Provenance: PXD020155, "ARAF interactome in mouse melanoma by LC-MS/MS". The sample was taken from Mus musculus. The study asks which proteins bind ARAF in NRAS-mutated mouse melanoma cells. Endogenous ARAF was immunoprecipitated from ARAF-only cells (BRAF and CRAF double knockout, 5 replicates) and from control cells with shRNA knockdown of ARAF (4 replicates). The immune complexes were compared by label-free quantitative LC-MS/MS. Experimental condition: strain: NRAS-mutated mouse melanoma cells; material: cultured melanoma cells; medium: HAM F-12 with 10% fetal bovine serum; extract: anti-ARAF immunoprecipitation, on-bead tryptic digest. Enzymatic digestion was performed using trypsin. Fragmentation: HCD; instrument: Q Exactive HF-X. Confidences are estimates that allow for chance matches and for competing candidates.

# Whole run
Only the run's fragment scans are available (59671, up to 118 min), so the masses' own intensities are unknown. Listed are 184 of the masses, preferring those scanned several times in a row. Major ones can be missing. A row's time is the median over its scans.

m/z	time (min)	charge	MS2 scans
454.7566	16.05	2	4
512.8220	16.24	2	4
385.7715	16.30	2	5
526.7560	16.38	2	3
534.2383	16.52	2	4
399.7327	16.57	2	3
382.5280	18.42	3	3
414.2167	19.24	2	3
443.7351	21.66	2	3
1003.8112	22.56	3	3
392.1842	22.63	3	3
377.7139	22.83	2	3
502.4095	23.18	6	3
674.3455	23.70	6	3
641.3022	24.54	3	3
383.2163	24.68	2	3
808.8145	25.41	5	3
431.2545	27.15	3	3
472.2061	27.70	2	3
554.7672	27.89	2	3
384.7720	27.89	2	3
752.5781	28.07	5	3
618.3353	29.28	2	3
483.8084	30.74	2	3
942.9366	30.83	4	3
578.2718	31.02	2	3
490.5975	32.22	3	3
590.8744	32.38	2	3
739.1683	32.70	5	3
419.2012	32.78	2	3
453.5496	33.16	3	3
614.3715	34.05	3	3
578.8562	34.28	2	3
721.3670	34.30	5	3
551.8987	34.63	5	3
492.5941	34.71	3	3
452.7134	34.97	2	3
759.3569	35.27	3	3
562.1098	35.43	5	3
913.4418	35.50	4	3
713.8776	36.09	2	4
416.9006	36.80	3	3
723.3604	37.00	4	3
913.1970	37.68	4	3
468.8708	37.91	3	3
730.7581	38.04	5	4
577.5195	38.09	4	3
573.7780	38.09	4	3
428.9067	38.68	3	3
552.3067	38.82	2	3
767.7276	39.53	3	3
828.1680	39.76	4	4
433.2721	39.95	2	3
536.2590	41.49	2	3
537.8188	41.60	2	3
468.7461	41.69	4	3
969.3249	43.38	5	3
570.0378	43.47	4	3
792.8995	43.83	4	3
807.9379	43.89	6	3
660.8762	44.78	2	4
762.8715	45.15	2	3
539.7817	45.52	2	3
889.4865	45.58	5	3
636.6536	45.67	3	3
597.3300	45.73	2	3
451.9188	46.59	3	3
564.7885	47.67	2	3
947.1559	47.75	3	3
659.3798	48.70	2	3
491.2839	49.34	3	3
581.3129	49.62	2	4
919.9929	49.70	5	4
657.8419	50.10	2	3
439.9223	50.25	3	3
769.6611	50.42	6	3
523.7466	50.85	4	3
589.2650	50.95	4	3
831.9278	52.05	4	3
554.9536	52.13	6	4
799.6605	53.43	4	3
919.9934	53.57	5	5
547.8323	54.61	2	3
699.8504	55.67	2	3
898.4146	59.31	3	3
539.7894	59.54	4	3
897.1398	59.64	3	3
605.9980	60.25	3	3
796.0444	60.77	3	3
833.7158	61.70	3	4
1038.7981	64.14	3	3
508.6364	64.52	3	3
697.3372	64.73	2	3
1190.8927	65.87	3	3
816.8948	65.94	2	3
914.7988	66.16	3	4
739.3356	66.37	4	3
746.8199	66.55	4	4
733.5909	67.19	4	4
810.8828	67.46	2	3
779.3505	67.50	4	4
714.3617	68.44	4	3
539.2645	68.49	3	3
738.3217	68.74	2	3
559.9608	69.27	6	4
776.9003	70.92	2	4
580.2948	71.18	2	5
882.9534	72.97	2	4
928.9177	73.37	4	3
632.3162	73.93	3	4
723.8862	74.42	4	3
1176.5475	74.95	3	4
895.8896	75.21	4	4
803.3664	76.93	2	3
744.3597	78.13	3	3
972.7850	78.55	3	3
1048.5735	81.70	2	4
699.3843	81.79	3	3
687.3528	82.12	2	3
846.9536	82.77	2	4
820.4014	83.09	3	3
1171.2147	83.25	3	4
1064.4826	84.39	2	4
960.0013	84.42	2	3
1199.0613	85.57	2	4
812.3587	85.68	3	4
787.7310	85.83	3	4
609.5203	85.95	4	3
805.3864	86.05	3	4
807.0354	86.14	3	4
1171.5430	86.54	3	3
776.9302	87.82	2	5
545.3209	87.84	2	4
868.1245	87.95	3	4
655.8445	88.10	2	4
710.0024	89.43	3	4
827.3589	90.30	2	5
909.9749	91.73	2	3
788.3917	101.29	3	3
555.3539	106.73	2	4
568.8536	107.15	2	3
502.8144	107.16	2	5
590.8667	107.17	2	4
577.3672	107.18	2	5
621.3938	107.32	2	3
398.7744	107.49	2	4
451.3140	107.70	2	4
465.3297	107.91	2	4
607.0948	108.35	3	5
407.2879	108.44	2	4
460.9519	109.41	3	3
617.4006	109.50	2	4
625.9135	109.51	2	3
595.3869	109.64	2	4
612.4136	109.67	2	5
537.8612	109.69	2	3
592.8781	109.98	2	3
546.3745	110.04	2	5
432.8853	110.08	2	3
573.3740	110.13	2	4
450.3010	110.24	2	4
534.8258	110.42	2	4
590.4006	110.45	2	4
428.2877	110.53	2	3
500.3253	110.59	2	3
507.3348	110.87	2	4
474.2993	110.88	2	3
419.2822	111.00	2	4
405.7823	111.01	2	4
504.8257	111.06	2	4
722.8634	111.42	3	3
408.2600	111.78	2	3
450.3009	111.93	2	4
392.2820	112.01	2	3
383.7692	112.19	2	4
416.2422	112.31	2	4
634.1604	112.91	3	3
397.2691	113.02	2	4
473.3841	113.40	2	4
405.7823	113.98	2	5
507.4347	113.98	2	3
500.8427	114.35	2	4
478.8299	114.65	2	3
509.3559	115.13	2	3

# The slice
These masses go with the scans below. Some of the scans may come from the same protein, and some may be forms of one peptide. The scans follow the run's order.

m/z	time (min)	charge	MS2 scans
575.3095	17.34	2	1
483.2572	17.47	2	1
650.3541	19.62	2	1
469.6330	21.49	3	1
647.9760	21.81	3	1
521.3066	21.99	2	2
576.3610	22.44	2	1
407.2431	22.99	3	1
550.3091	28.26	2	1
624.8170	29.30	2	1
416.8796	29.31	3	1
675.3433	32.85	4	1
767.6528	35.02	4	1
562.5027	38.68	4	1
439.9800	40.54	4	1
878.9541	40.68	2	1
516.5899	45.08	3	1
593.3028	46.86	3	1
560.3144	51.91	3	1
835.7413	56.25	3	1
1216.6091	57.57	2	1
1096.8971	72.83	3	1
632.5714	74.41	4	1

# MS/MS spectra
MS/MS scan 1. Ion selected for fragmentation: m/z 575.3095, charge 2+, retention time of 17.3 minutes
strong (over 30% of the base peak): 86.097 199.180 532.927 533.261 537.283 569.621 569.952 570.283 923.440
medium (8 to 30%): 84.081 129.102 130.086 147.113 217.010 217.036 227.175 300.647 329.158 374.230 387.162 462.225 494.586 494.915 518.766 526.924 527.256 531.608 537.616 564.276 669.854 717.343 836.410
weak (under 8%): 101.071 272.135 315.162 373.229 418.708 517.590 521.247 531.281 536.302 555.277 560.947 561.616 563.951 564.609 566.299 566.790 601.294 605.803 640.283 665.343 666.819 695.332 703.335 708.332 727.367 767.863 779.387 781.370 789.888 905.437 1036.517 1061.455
Peptide: LLSGNESSSKK (secure)
Source protein: Protein FAM133B (Fam133b, Q9CVI2)
Peak labels: 147.113 y1 +K, 536.302 y5, 665.343 y6 +E, 779.387 y7 +N, 836.410 y8 +G, 418.708 y8++, 923.440 y9 +S, 462.225 y9++, 1036.517 y10 +L, 518.766 y10++, 227.175 b2 +LL, 129.102 y1-H2O, 130.086 y1-NH3, 905.437 y9-H2O, 199.180 a2, 566.299 precursor-H2O++, 566.790 precursor-NH3++, 84.081 imm. K-NH3, 86.097 imm. L/I

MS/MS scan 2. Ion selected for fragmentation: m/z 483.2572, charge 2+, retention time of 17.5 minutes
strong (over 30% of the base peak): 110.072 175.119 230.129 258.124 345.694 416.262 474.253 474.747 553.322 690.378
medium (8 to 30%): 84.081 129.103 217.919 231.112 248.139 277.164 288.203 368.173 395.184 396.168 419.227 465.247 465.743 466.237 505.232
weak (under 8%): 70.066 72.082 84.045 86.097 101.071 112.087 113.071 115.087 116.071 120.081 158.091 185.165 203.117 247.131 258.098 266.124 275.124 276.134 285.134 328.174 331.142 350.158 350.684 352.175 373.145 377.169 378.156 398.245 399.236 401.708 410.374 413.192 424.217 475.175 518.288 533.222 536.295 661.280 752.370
Peptide: QFHHQLR (secure)
Source protein: Eukaryotic translation initiation factor 3 subunit C (Eif3c, Q8R1B4)
Peak labels: 175.119 y1 +R, 288.203 y2 +L, 416.262 y3 +Q, 553.322 y4 +H, 277.164 y4++, 690.378 y5 +H, 345.694 y5++, 419.227 y6++ +F, 276.134 b2 +QF, 413.192 b3 +H, 158.091 y1-NH3, 399.236 y3-NH3, 536.295 y4-NH3, 258.124 b2-H2O, 395.184 b3-H2O, 396.168 b3-NH3, 533.222 b4-NH3, 661.280 b5-NH3, 331.142 b5-NH3++, 101.071 a1, 248.139 a2, 474.253 precursor-H2O++, 474.747 precursor-NH3++, 247.131 internal-HH-CO, 266.124 internal-HQ, 275.124 internal-HH, 285.134 internal-FH, 84.045 imm. Q-NH3, 86.097 imm. L/I, 110.072 imm. H, 112.087 imm. R-NH3, 120.081 imm. F

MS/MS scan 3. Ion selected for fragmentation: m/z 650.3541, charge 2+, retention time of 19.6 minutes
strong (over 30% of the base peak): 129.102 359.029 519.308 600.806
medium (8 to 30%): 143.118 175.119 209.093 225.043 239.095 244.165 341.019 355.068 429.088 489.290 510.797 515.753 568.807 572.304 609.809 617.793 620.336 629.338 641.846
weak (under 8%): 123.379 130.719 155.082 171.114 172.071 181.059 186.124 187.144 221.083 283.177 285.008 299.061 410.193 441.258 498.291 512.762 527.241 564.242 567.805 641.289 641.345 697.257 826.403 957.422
Peptide: unidentified

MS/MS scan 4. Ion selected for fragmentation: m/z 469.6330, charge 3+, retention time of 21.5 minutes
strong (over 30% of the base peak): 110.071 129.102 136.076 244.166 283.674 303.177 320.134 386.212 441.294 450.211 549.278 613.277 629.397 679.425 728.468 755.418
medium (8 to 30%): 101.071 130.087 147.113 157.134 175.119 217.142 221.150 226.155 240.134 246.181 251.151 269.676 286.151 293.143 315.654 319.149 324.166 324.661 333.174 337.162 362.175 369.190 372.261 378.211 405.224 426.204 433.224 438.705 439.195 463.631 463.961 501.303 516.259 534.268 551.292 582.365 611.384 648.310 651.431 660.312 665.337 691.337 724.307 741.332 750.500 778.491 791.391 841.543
Peptide: VRGGVPLVKEKPK (secure)
Source protein: Eukaryotic translation initiation factor 3 subunit C (Eif3c, Q8R1B4)
Peak labels: 147.113 y1 +K, 244.166 y2 +P, 372.261 y3 +K, 501.303 y4 +E, 629.397 y5 +K, 728.468 y6 +V, 841.543 y7 +L, 283.674 b6++, 679.425 b7 +L, 778.491 b8 +V, 582.365 b11++ +KEK, 129.102 y1-H2O, 130.087 y1-NH3, 226.155 y2-H2O, 611.384 y5-H2O, 651.431 a7, 750.500 a8, 463.631 precursor-H2O+++, 463.961 precursor-NH3+++

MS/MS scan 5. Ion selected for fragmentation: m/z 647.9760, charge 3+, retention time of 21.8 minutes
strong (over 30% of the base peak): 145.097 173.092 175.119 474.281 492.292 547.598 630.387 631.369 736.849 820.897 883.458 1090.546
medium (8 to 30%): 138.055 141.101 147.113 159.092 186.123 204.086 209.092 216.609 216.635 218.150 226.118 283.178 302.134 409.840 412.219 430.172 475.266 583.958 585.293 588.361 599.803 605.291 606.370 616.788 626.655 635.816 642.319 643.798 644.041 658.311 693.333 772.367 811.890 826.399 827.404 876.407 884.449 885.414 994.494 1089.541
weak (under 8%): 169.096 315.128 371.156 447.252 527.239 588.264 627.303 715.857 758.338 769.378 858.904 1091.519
Peptide: TAEPASDTSAQPKGPEGNGK (secure)
Source protein: Zinc finger CCCH domain-containing protein 4 (Zc3h4, Q6ZPZ3)
Peak labels: 147.113 y1 +K, 658.311 y7, 883.458 y9 +PK, 585.293 y12++ +SAQ, 635.816 y13++ +T, 693.333 y14++ +D, 736.849 y15++ +S, 772.367 y16++ +A, 820.897 y17++ +P, 547.598 y17+++, 885.414 y18++ +E, 173.092 b2 +TA, 302.134 b3 +E, 186.123 y2-H2O, 769.378 y8-NH3, 994.494 y10-NH3, 627.303 y13-NH3++, 811.890 y17-H2O++, 876.407 y18-H2O++, 145.097 a2, 283.178 internal-PKG, 371.156 internal-PASD, 412.219 internal-KGPE

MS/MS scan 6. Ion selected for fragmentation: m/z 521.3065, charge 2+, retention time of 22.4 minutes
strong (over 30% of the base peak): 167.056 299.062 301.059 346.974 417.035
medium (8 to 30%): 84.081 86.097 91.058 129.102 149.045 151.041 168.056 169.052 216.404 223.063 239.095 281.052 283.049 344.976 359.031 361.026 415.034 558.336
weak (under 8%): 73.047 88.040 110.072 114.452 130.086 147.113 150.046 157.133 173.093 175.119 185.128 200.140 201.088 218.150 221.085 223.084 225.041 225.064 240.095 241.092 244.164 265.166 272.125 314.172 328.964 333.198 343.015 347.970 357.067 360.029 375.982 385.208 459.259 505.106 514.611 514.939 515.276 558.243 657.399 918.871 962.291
Peptide: IAEAVPGRTK (probable)
Source protein: DnaJ homolog subfamily C member 2 (Dnajc2, P54103)
Peak labels: 147.113 y1 +K, 558.336 y5, 657.399 y6 +V, 185.128 b2 +IA, 314.172 b3 +E, 385.208 b4 +A, 129.102 y1-H2O, 130.086 y1-NH3, 157.133 a2, 84.081 imm. K-NH3, 86.097 imm. L/I

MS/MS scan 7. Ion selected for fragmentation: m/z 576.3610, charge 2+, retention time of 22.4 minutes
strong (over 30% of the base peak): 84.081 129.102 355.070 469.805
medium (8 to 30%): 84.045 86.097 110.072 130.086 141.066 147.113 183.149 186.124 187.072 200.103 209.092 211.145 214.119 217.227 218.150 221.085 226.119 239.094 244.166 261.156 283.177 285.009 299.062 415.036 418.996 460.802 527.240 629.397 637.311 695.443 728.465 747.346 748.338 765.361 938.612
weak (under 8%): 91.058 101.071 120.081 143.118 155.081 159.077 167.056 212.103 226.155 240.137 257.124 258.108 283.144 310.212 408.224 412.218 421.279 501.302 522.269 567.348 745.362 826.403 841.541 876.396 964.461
Compared with scan 4, this peptide measures about 255.17 Da lighter. Recurring here: scan 4's y1, y2, y4, y5 and y6.
Peptide: GGVPLVKEKPK (secure)
Source protein: Eukaryotic translation initiation factor 3 subunit C (Eif3c, Q8R1B4)
Peak labels: 147.113 y1 +K, 244.166 y2 +P, 501.302 y4 +EK, 629.397 y5 +K, 728.465 y6 +V, 421.279 y7++ +L, 469.805 y8++ +P, 214.119 b3 +GGV, 129.102 y1-H2O, 130.086 y1-NH3, 226.155 y2-H2O, 460.802 y8-H2O++, 186.124 a3, 310.212 internal-VPL, 567.348 internal-PLVKE, 695.443 internal-PLVKEK, 84.045 imm. E-H2O, 84.081 imm. K-NH3, 86.097 imm. L/I

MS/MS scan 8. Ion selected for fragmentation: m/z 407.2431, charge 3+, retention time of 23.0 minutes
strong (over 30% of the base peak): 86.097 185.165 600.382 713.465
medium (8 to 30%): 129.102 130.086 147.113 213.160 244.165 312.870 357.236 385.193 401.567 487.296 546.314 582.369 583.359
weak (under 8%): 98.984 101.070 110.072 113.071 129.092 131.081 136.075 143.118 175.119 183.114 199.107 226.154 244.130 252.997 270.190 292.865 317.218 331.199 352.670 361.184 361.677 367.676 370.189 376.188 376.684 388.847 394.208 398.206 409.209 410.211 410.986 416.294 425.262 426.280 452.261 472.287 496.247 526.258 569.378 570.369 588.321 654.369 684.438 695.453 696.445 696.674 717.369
Peptide: KVREYQVGIK (probable)
Source protein: Transcriptional enhancer factor TEF-5 (Tead3, P70210)
Peak labels: 147.113 y1 +K, 317.218 y3 +GI, 546.314 y9++, 452.261 b7++, 129.102 y1-H2O, 130.086 y1-NH3, 410.211 y7-NH3++, 394.208 b6-NH3++, 401.567 precursor-NH3+++, 86.097 imm. L/I, 101.070 imm. Q, 136.075 imm. Y

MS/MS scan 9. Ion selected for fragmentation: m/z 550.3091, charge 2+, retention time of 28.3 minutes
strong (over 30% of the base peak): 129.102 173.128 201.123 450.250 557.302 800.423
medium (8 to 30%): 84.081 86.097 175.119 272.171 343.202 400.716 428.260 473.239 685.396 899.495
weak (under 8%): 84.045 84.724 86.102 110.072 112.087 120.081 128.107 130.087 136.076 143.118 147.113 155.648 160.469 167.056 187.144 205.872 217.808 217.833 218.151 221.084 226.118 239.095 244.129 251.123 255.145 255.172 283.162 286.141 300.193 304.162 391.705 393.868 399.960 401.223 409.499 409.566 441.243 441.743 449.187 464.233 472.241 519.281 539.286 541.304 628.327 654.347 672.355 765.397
Peptide: SIVDKEGVPR (secure)
Source protein: Eukaryotic translation initiation factor 3 subunit C (Eif3c, Q8R1B4)
Peak labels: 175.119 y1 +R, 272.171 y2 +P, 428.260 y4 +GV, 557.302 y5 +E, 685.396 y6 +K, 343.202 y6++, 800.423 y7 +D, 400.716 y7++, 899.495 y8 +V, 450.250 y8++, 201.123 b2 +SI, 300.193 b3 +V, 672.355 b6 +DKE, 255.145 y2-NH3, 441.243 y8-H2O++, 654.347 b6-H2O, 173.128 a2, 541.304 precursor-H2O++, 244.129 internal-DK, 286.141 internal-EGV, 472.241 internal-VDKE, 84.045 imm. E-H2O, 84.081 imm. K-NH3, 86.097 imm. L/I, 112.087 imm. R-NH3, 441.743 y8-H2O++ isotope

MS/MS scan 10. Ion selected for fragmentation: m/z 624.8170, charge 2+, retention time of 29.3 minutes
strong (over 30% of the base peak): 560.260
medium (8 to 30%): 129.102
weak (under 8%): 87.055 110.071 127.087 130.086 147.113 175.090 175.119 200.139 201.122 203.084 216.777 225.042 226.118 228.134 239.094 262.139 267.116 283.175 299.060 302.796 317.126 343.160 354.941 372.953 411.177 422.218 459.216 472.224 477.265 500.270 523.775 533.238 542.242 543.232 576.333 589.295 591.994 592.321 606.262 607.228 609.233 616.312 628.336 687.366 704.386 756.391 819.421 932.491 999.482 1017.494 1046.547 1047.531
Peptide: AMNLDQVSKDK (secure)
Source protein: Transcriptional enhancer factor TEF-5 (Tead3, P70210)
Peak labels: 147.113 y1 +K, 262.139 y2 +D, 477.265 y4 +SK, 576.333 y5 +V, 704.386 y6 +Q, 819.421 y7 +D, 1046.547 y9 +NL, 523.775 y9++, 589.295 y10++ +M, 203.084 b2 +AM, 317.126 b3 +N, 129.102 y1-H2O, 130.086 y1-NH3, 687.366 y6-NH3, 175.090 a2, 87.055 imm. N

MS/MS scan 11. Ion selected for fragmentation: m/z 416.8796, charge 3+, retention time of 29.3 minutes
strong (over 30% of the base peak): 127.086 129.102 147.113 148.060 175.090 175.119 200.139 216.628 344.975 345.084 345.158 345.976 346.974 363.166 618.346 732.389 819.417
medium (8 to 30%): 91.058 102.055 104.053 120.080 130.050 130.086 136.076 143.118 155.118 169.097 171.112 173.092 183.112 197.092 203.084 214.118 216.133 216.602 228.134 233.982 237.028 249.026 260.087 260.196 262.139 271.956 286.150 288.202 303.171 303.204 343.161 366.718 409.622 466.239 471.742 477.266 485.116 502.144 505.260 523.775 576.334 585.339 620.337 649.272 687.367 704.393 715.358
The same neutral mass as scan 10, in a different charge state and at about the same time. Shared peaks include that scan's b2, y1, y2, y4, y5, y6, y7 and y9++.
Peptide: AMNLDQVSKDK (secure)
Source protein: Transcriptional enhancer factor TEF-5 (Tead3, P70210)
Peak labels: 147.113 y1 +K, 262.139 y2 +D, 477.266 y4 +SK, 576.334 y5 +V, 704.393 y6 +Q, 819.417 y7 +D, 523.775 y9++ +NL, 203.084 b2 +AM, 129.102 y1-H2O, 130.086 y1-NH3, 687.367 y6-NH3, 175.090 a2, 104.053 imm. M

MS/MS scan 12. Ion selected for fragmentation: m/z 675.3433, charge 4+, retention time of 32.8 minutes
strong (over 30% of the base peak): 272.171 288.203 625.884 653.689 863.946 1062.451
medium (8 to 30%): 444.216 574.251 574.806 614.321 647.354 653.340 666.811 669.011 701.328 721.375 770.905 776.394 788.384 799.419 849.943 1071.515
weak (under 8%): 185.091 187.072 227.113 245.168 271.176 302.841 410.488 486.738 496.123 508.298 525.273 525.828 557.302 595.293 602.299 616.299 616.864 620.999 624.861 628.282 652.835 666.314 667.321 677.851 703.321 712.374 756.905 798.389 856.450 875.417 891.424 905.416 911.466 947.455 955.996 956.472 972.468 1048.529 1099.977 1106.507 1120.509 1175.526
Peptide: TLRQQTSSRPQASVGEPSSSGLGDPR (probable)
Source protein: Zinc finger CCCH domain-containing protein 4 (Zc3h4, Q6ZPZ3)
Peak labels: 272.171 y2 +PR, 444.216 y4 +GD, 557.302 y5 +L, 614.321 y6 +G, 788.384 y8 +SS, 875.417 y9 +S, 972.468 y10 +P, 486.738 y10++, 677.851 b12++, 721.375 b13++ +S, 770.905 b14++ +V, 799.419 b15++ +G, 863.946 b16++ +E, 1071.515 b21++, 712.374 b13-H2O++, 185.091 internal-PS, 187.072 internal-GE

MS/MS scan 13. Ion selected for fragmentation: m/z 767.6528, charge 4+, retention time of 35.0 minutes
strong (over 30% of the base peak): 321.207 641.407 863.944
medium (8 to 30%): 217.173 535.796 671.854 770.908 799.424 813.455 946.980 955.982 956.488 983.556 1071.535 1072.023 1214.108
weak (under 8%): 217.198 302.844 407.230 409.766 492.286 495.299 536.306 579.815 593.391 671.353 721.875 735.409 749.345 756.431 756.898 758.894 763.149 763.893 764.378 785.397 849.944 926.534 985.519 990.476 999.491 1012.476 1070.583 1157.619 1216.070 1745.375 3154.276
Relative to scan 12, the neutral mass is about 369.24 Da heavier. Shared peaks include scan 12's b14++, b15++, b16++ and b21++. Moved by the same mass: scan 12's y2 to 641.407 (y5 here), y4 to 813.455 (y7 here), y5 to 926.534 (y8 here), y6 to 983.556 (y9 here), y8 to 1157.619 (y11 here).
Peptide: TLRQQTSSRPQASVGEPSSSGLGDPRLQK (probable)
Source protein: Zinc finger CCCH domain-containing protein 4 (Zc3h4, Q6ZPZ3)
Peak labels: 641.407 y5, 321.207 y5++, 756.431 y6 +D, 813.455 y7 +G, 407.230 y7++, 926.534 y8 +L, 983.556 y9 +G, 492.286 y9++, 1070.583 y10 +S, 535.796 y10++, 1157.619 y11 +S, 671.353 y13++ +PS, 764.378 y15++ +GE, 770.908 b14++, 799.424 b15++ +G, 863.944 b16++ +E, 955.982 b18++ +PS, 999.491 b19++ +S, 1071.535 b21++ +SG, 1214.108 b24++ +LGD, 946.980 b18-H2O++, 990.476 b19-H2O++, 763.149 precursor-H2O++++, 495.299 internal-PRLQ, 671.854 y13++ isotope, 956.488 b18++ isotope

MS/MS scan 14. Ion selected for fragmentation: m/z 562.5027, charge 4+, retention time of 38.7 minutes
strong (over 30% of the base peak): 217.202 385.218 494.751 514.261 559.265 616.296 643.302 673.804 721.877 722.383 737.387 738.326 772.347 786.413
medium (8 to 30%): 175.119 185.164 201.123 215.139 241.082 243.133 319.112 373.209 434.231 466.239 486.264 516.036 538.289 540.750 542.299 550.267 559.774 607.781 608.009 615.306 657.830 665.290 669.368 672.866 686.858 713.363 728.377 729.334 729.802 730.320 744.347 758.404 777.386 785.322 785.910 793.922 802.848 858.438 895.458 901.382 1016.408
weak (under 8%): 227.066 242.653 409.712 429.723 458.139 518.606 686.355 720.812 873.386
Peptide: RLDEEEEDNEGGEWERVR (secure)
Source protein: Eukaryotic translation initiation factor 3 subunit C (Eif3c, Q8R1B4)
Peak labels: 175.119 y1 +R, 373.209 y5++, 466.239 y7++ +GE, 494.751 y8++ +G, 559.265 y9++ +E, 616.296 y10++ +N, 673.804 y11++ +D, 738.326 y12++ +E, 802.848 y13++ +E, 385.218 b3 +RLD, 514.261 b4 +E, 643.302 b5 +E, 772.347 b6 +E, 901.382 b7 +E, 1016.408 b8 +D, 542.299 y4-NH3, 728.377 y5-NH3, 550.267 y9-H2O++, 607.781 y10-NH3++, 665.290 y11-NH3++, 729.334 y12-H2O++, 729.802 y12-NH3++, 486.264 a4, 615.306 a5, 744.347 a6, 873.386 a7

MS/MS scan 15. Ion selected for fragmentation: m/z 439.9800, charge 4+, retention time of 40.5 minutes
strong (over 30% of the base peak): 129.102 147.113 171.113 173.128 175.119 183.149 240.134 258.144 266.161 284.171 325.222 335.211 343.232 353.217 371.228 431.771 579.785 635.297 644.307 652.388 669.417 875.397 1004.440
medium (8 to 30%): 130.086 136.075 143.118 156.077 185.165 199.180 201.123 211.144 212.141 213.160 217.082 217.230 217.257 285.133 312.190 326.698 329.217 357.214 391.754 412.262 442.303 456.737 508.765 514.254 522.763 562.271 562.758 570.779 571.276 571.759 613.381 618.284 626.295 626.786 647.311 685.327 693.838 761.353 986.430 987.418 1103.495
Peptide: LGSLVENNERVFDHK (secure)
Source protein: Eukaryotic translation initiation factor 3 subunit C (Eif3c, Q8R1B4)
Peak labels: 147.113 y1 +K, 284.171 y2 +H, 522.763 y8++, 579.785 y9++ +N, 644.307 y10++ +E, 693.838 y11++ +V, 171.113 b2 +LG, 258.144 b3 +S, 371.228 b4 +L, 129.102 y1-H2O, 130.086 y1-NH3, 266.161 y2-H2O, 456.737 y7-H2O++, 514.254 y8-NH3++, 570.779 y9-H2O++, 571.276 y9-NH3++, 635.297 y10-H2O++, 685.327 y11-NH3++, 240.134 b3-H2O, 353.217 b4-H2O, 143.118 a2, 343.232 a4, 173.128 internal-SL-CO, 185.165 internal-LV-CO, 201.123 internal-SL, 213.160 internal-LV, 357.214 internal-GSLV

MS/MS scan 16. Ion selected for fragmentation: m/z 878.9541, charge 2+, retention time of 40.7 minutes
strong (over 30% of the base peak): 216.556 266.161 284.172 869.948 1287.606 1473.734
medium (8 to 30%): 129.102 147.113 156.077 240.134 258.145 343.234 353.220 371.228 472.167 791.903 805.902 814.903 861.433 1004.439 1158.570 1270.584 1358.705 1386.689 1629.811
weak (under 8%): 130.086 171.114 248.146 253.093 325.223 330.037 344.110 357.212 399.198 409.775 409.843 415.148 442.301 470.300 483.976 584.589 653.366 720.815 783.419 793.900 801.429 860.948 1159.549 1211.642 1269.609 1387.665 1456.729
Same neutral mass as scan 15, at another charge and at about the same time. The peaks in common include scan 15's b2, b3, b4, y1 and y2.
Peptide: LGSLVENNERVFDHK (secure)
Source protein: Eukaryotic translation initiation factor 3 subunit C (Eif3c, Q8R1B4)
Peak labels: 147.113 y1 +K, 284.172 y2 +H, 399.198 y3 +D, 801.429 y6 +RVF, 1158.570 y9 +NNE, 1287.606 y10 +E, 1386.689 y11 +V, 793.900 y13++ +SL, 171.114 b2 +LG, 258.145 b3 +S, 371.228 b4 +L, 470.300 b5 +V, 1211.642 b11, 1358.705 b12 +F, 1473.734 b13 +D, 805.902 b14++ +H, 129.102 y1-H2O, 130.086 y1-NH3, 266.161 y2-H2O, 783.419 y6-H2O, 1269.609 y10-H2O, 1270.584 y10-NH3, 240.134 b3-H2O, 353.220 b4-H2O, 343.234 a4, 442.301 a5, 869.948 precursor-H2O++, 253.093 internal-DH, 357.212 internal-GSLV

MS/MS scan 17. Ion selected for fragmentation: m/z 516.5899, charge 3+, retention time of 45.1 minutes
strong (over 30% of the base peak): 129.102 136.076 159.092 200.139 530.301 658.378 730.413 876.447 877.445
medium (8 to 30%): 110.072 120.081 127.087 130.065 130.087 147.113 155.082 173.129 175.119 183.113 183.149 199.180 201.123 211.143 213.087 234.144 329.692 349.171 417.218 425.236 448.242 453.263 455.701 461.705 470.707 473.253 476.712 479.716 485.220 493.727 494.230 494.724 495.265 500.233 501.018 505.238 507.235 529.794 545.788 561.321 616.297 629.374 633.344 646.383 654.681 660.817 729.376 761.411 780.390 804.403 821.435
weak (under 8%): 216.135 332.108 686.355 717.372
Peptide: NLDDTIDDETLRK (secure)
Source protein: Polyadenylate-binding protein 5 (Pabpc4l, G5E8X2)
Peak labels: 147.113 y1 +K, 646.383 y5, 761.411 y6 +D, 876.447 y7 +D, 495.265 y8++ +I, 545.788 y9++ +T, 660.817 y11++ +DD, 129.102 y1-H2O, 130.087 y1-NH3, 200.139 a2, 877.445 y7 isotope
Another precursor seems to contribute: TKPDSSIYPLVDSK [z=3] - 234.144 y2, 349.171 y3, 448.242 y4, 561.321 y5, 658.378 y6, 729.376 b7, 821.435 y7

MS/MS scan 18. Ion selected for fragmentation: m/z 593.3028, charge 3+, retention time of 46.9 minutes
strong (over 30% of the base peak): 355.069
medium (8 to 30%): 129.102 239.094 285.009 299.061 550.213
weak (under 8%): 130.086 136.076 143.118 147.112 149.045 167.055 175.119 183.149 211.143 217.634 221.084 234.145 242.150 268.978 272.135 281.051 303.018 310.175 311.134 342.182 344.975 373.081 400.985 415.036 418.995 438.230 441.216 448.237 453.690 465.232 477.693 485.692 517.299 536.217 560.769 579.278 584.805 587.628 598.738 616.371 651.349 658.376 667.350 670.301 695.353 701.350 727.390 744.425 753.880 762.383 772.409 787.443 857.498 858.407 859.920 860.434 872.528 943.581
Peptide: RDNRVAYMNPIAMAR (probable)
Source protein: Protein FAM133B (Fam133b, Q9CVI2)
Peak labels: 175.119 y1 +R, 448.237 y4 +AMA, 658.376 y6 +PI, 772.409 y7 +N, 753.880 y13++, 272.135 b2 +RD, 438.230 b7++, 560.769 b9++ +MN, 701.350 b12++ +PIA, 695.353 b6-NH3, 858.407 b7-NH3, 587.628 precursor-NH3+++, 136.076 imm. Y

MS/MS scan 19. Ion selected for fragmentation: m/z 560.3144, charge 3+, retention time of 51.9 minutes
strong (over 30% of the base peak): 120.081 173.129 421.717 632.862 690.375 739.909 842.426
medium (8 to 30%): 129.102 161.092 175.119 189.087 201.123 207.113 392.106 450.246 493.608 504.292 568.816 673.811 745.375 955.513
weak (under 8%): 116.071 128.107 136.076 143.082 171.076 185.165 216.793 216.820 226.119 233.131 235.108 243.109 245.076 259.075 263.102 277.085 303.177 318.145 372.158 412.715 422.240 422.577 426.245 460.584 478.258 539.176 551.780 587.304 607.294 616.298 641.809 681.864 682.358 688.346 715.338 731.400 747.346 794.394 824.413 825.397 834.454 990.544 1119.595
Relative to scan 9, this peptide measures about 579.32 Da heavier. Shared peaks include scan 9's b2 and y1. Moved by the same mass, divided by the ion's charge: that scan's y6++ to 632.862 (y10++ here), y7++ to 690.375 (y11++ here), y8++ to 739.909 (y12++ here).
Peptide: SIVDKEGVPRFYIR (secure)
Source protein: Eukaryotic translation initiation factor 3 subunit C (Eif3c, Q8R1B4)
Peak labels: 175.119 y1 +R, 426.245 y6++, 504.292 y8++ +GV, 568.816 y9++ +E, 632.862 y10++ +K, 690.375 y11++ +D, 460.584 y11+++, 739.909 y12++ +V, 493.608 y12+++, 201.123 b2 +SI, 990.544 y8-NH3, 1119.595 y9-NH3, 681.864 y11-NH3++, 731.400 y12-NH3++, 173.129 a2, 120.081 imm. F, 136.076 imm. Y

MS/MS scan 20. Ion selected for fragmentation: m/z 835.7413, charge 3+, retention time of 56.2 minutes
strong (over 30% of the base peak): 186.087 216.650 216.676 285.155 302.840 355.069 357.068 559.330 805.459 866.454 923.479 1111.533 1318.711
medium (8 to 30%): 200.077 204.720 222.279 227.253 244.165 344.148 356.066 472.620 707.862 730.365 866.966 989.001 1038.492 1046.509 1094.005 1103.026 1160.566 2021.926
Peptide: NAVEDMNGQDINGQTIFVGRAQK (probable)
Source protein: Polyadenylate-binding protein 5 (Pabpc4l, G5E8X2)
Peak labels: 559.330 y5, 805.459 y7 +FV, 1318.711 y12, 866.454 y16++, 923.479 y17++ +N, 989.001 y18++ +M, 1046.509 y19++ +D, 1160.566 y21++ +VE, 186.087 b2 +NA, 285.155 b3 +V

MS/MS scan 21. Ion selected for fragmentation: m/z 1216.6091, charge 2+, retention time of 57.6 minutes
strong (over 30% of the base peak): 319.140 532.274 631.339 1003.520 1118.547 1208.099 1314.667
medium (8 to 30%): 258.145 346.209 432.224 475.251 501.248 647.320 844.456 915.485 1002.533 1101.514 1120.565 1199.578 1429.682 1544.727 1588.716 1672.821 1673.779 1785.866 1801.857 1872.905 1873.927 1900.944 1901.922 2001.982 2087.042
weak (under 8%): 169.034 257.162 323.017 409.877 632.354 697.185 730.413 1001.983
Peptide: NGFIQSLKDDPSQSANVVGEAQK (favoured)
Peak labels: 346.209 y3 +AQK, 475.251 y4 +E, 532.274 y5 +G, 631.339 y6 +V, 730.413 y7 +V, 844.456 y8 +N, 915.485 y9 +A, 1002.533 y10 +S, 1314.667 y13 +PSQ, 1429.682 y14 +D, 1544.727 y15 +D, 1672.821 y16 +K, 1785.866 y17 +L, 1872.905 y18 +S, 319.140 b3 +NGF, 432.224 b4 +I, 647.320 b6 +QS, 1003.520 b9 +LKD, 1118.547 b10 +D, 1801.857 b17, 1900.944 b18 +V, 2087.042 b20 +GE, 257.162 y2-H2O, 258.145 y2-NH3, 1199.578 y12-H2O, 1101.514 b10-NH3, 1208.099 precursor-NH3++

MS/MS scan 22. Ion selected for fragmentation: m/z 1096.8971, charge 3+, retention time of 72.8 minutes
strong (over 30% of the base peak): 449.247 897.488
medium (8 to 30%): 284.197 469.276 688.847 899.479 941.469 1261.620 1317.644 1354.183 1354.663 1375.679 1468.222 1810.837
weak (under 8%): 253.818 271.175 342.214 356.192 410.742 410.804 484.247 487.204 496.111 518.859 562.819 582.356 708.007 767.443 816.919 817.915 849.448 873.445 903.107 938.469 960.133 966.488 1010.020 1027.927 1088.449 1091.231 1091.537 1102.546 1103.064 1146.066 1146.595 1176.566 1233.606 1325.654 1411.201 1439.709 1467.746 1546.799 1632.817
Peptide: VLAAGGLGQGSSSGQSSVLSGISLYDPRTPNAGGK (probable)
Source protein: Zinc finger CCCH domain-containing protein 4 (Zc3h4, Q6ZPZ3)
Peak labels: 897.488 y9, 449.247 y9++, 1375.679 y13, 1632.817 y16 +SGI, 816.919 y16++, 873.445 y17++ +L, 1010.020 y20++ +SSV, 1146.066 y23++ +SGQ, 1261.620 y26++ +GSS, 1325.654 y27++ +Q, 1354.183 y28++ +G, 1467.746 y31++ +GGL, 284.197 b3 +VLA, 469.276 b6 +AGG, 582.356 b7 +L, 767.443 b9 +GQ, 1091.231 precursor-NH3+++, 356.192 internal-GLGQ

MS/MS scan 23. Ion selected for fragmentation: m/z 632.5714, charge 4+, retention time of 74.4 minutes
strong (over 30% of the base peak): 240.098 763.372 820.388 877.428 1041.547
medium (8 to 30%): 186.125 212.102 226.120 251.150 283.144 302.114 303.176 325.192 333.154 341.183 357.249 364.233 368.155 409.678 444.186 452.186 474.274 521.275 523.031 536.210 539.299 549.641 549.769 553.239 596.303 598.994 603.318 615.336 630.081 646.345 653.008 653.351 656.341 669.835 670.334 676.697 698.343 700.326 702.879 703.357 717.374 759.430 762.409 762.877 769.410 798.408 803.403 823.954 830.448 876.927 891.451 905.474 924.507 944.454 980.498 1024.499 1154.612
Peptide: EQQNAFYEILHLPNLREEQR (favoured)
Peak labels: 303.176 y2 +QR, 717.374 y5 +REE, 830.448 y6 +L, 1041.547 y8 +PN, 521.275 y8++, 1154.612 y9 +L, 646.345 y10++ +H, 702.879 y11++ +L, 759.430 y12++ +I, 823.954 y13++ +E, 549.641 y13+++, 905.474 y14++ +Y, 653.008 y15+++ +F, 676.697 y16+++ +A, 656.341 b16+++, 700.326 y5-NH3, 1024.499 y8-NH3, 240.098 b2-H2O, 368.155 b3-H2O, 553.239 b5-H2O, 333.154 internal-NAF, 364.233 internal-ILH

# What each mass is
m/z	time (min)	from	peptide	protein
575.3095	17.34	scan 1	LLSGNESSSKK	Fam133b
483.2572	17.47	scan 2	QFHHQLR	Eif3c
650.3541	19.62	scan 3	unknown	-
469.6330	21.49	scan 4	VRGGVPLVKEKPK	Eif3c
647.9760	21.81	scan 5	TAEPASDTSAQPKGPEGNGK	Zc3h4
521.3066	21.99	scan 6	IAEAVPGRTK	Dnajc2
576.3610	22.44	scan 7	GGVPLVKEKPK	Eif3c
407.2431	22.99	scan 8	KVREYQVGIK	Tead3
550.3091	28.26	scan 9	SIVDKEGVPR	Eif3c
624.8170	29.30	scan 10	AMNLDQVSKDK	Tead3
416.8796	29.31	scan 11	AMNLDQVSKDK	Tead3
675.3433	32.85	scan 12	TLRQQTSSRPQASVGEPSSSGLGDPR	Zc3h4
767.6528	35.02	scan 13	TLRQQTSSRPQASVGEPSSSGLGDPRLQK	Zc3h4
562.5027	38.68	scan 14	RLDEEEEDNEGGEWERVR	Eif3c
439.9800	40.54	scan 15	LGSLVENNERVFDHK	Eif3c
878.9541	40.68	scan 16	LGSLVENNERVFDHK	Eif3c
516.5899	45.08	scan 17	NLDDTIDDETLRK	Pabpc4l
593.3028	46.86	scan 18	RDNRVAYMNPIAMAR	Fam133b
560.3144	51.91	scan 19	SIVDKEGVPRFYIR	Eif3c
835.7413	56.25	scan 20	NAVEDMNGQDINGQTIFVGRAQK	Pabpc4l
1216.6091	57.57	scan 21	NGFIQSLKDDPSQSANVVGEAQK (uncertain)	-
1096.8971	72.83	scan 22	VLAAGGLGQGSSSGQSSVLSGISLYDPRTPNAGGK	Zc3h4
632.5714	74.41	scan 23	EQQNAFYEILHLPNLREEQR (uncertain)	-

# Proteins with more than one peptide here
- Scans 1 and 18: 2 peptides of Protein FAM133B (Fam133b, Q9CVI2). These scans cover residues 4-18 and 80-90 of its 245 residues.
- Scans 2, 4, 7, 9, 14, 15, 16 and 19: 7 peptides of Eukaryotic translation initiation factor 3 subunit C (Eif3c, Q8R1B4). These scans cover residues 95-108, 286-314, 711-717 and 861-875 of its 911 residues.
- Scans 5, 12, 13 and 22: 4 peptides of Zinc finger CCCH domain-containing protein 4 (Zc3h4, Q6ZPZ3). These scans cover residues 832-860 and 1126-1180 of its 1304 residues.
- Scans 8, 10 and 11: 2 peptides of Transcriptional enhancer factor TEF-5 (Tead3, P70210). These scans cover residues 101-121 of its 439 residues.
- Scans 17 and 20: 2 peptides of Polyadenylate-binding protein 5 (Pabpc4l, G5E8X2). These scans cover residues 245-267 and 299-311 of its 370 residues.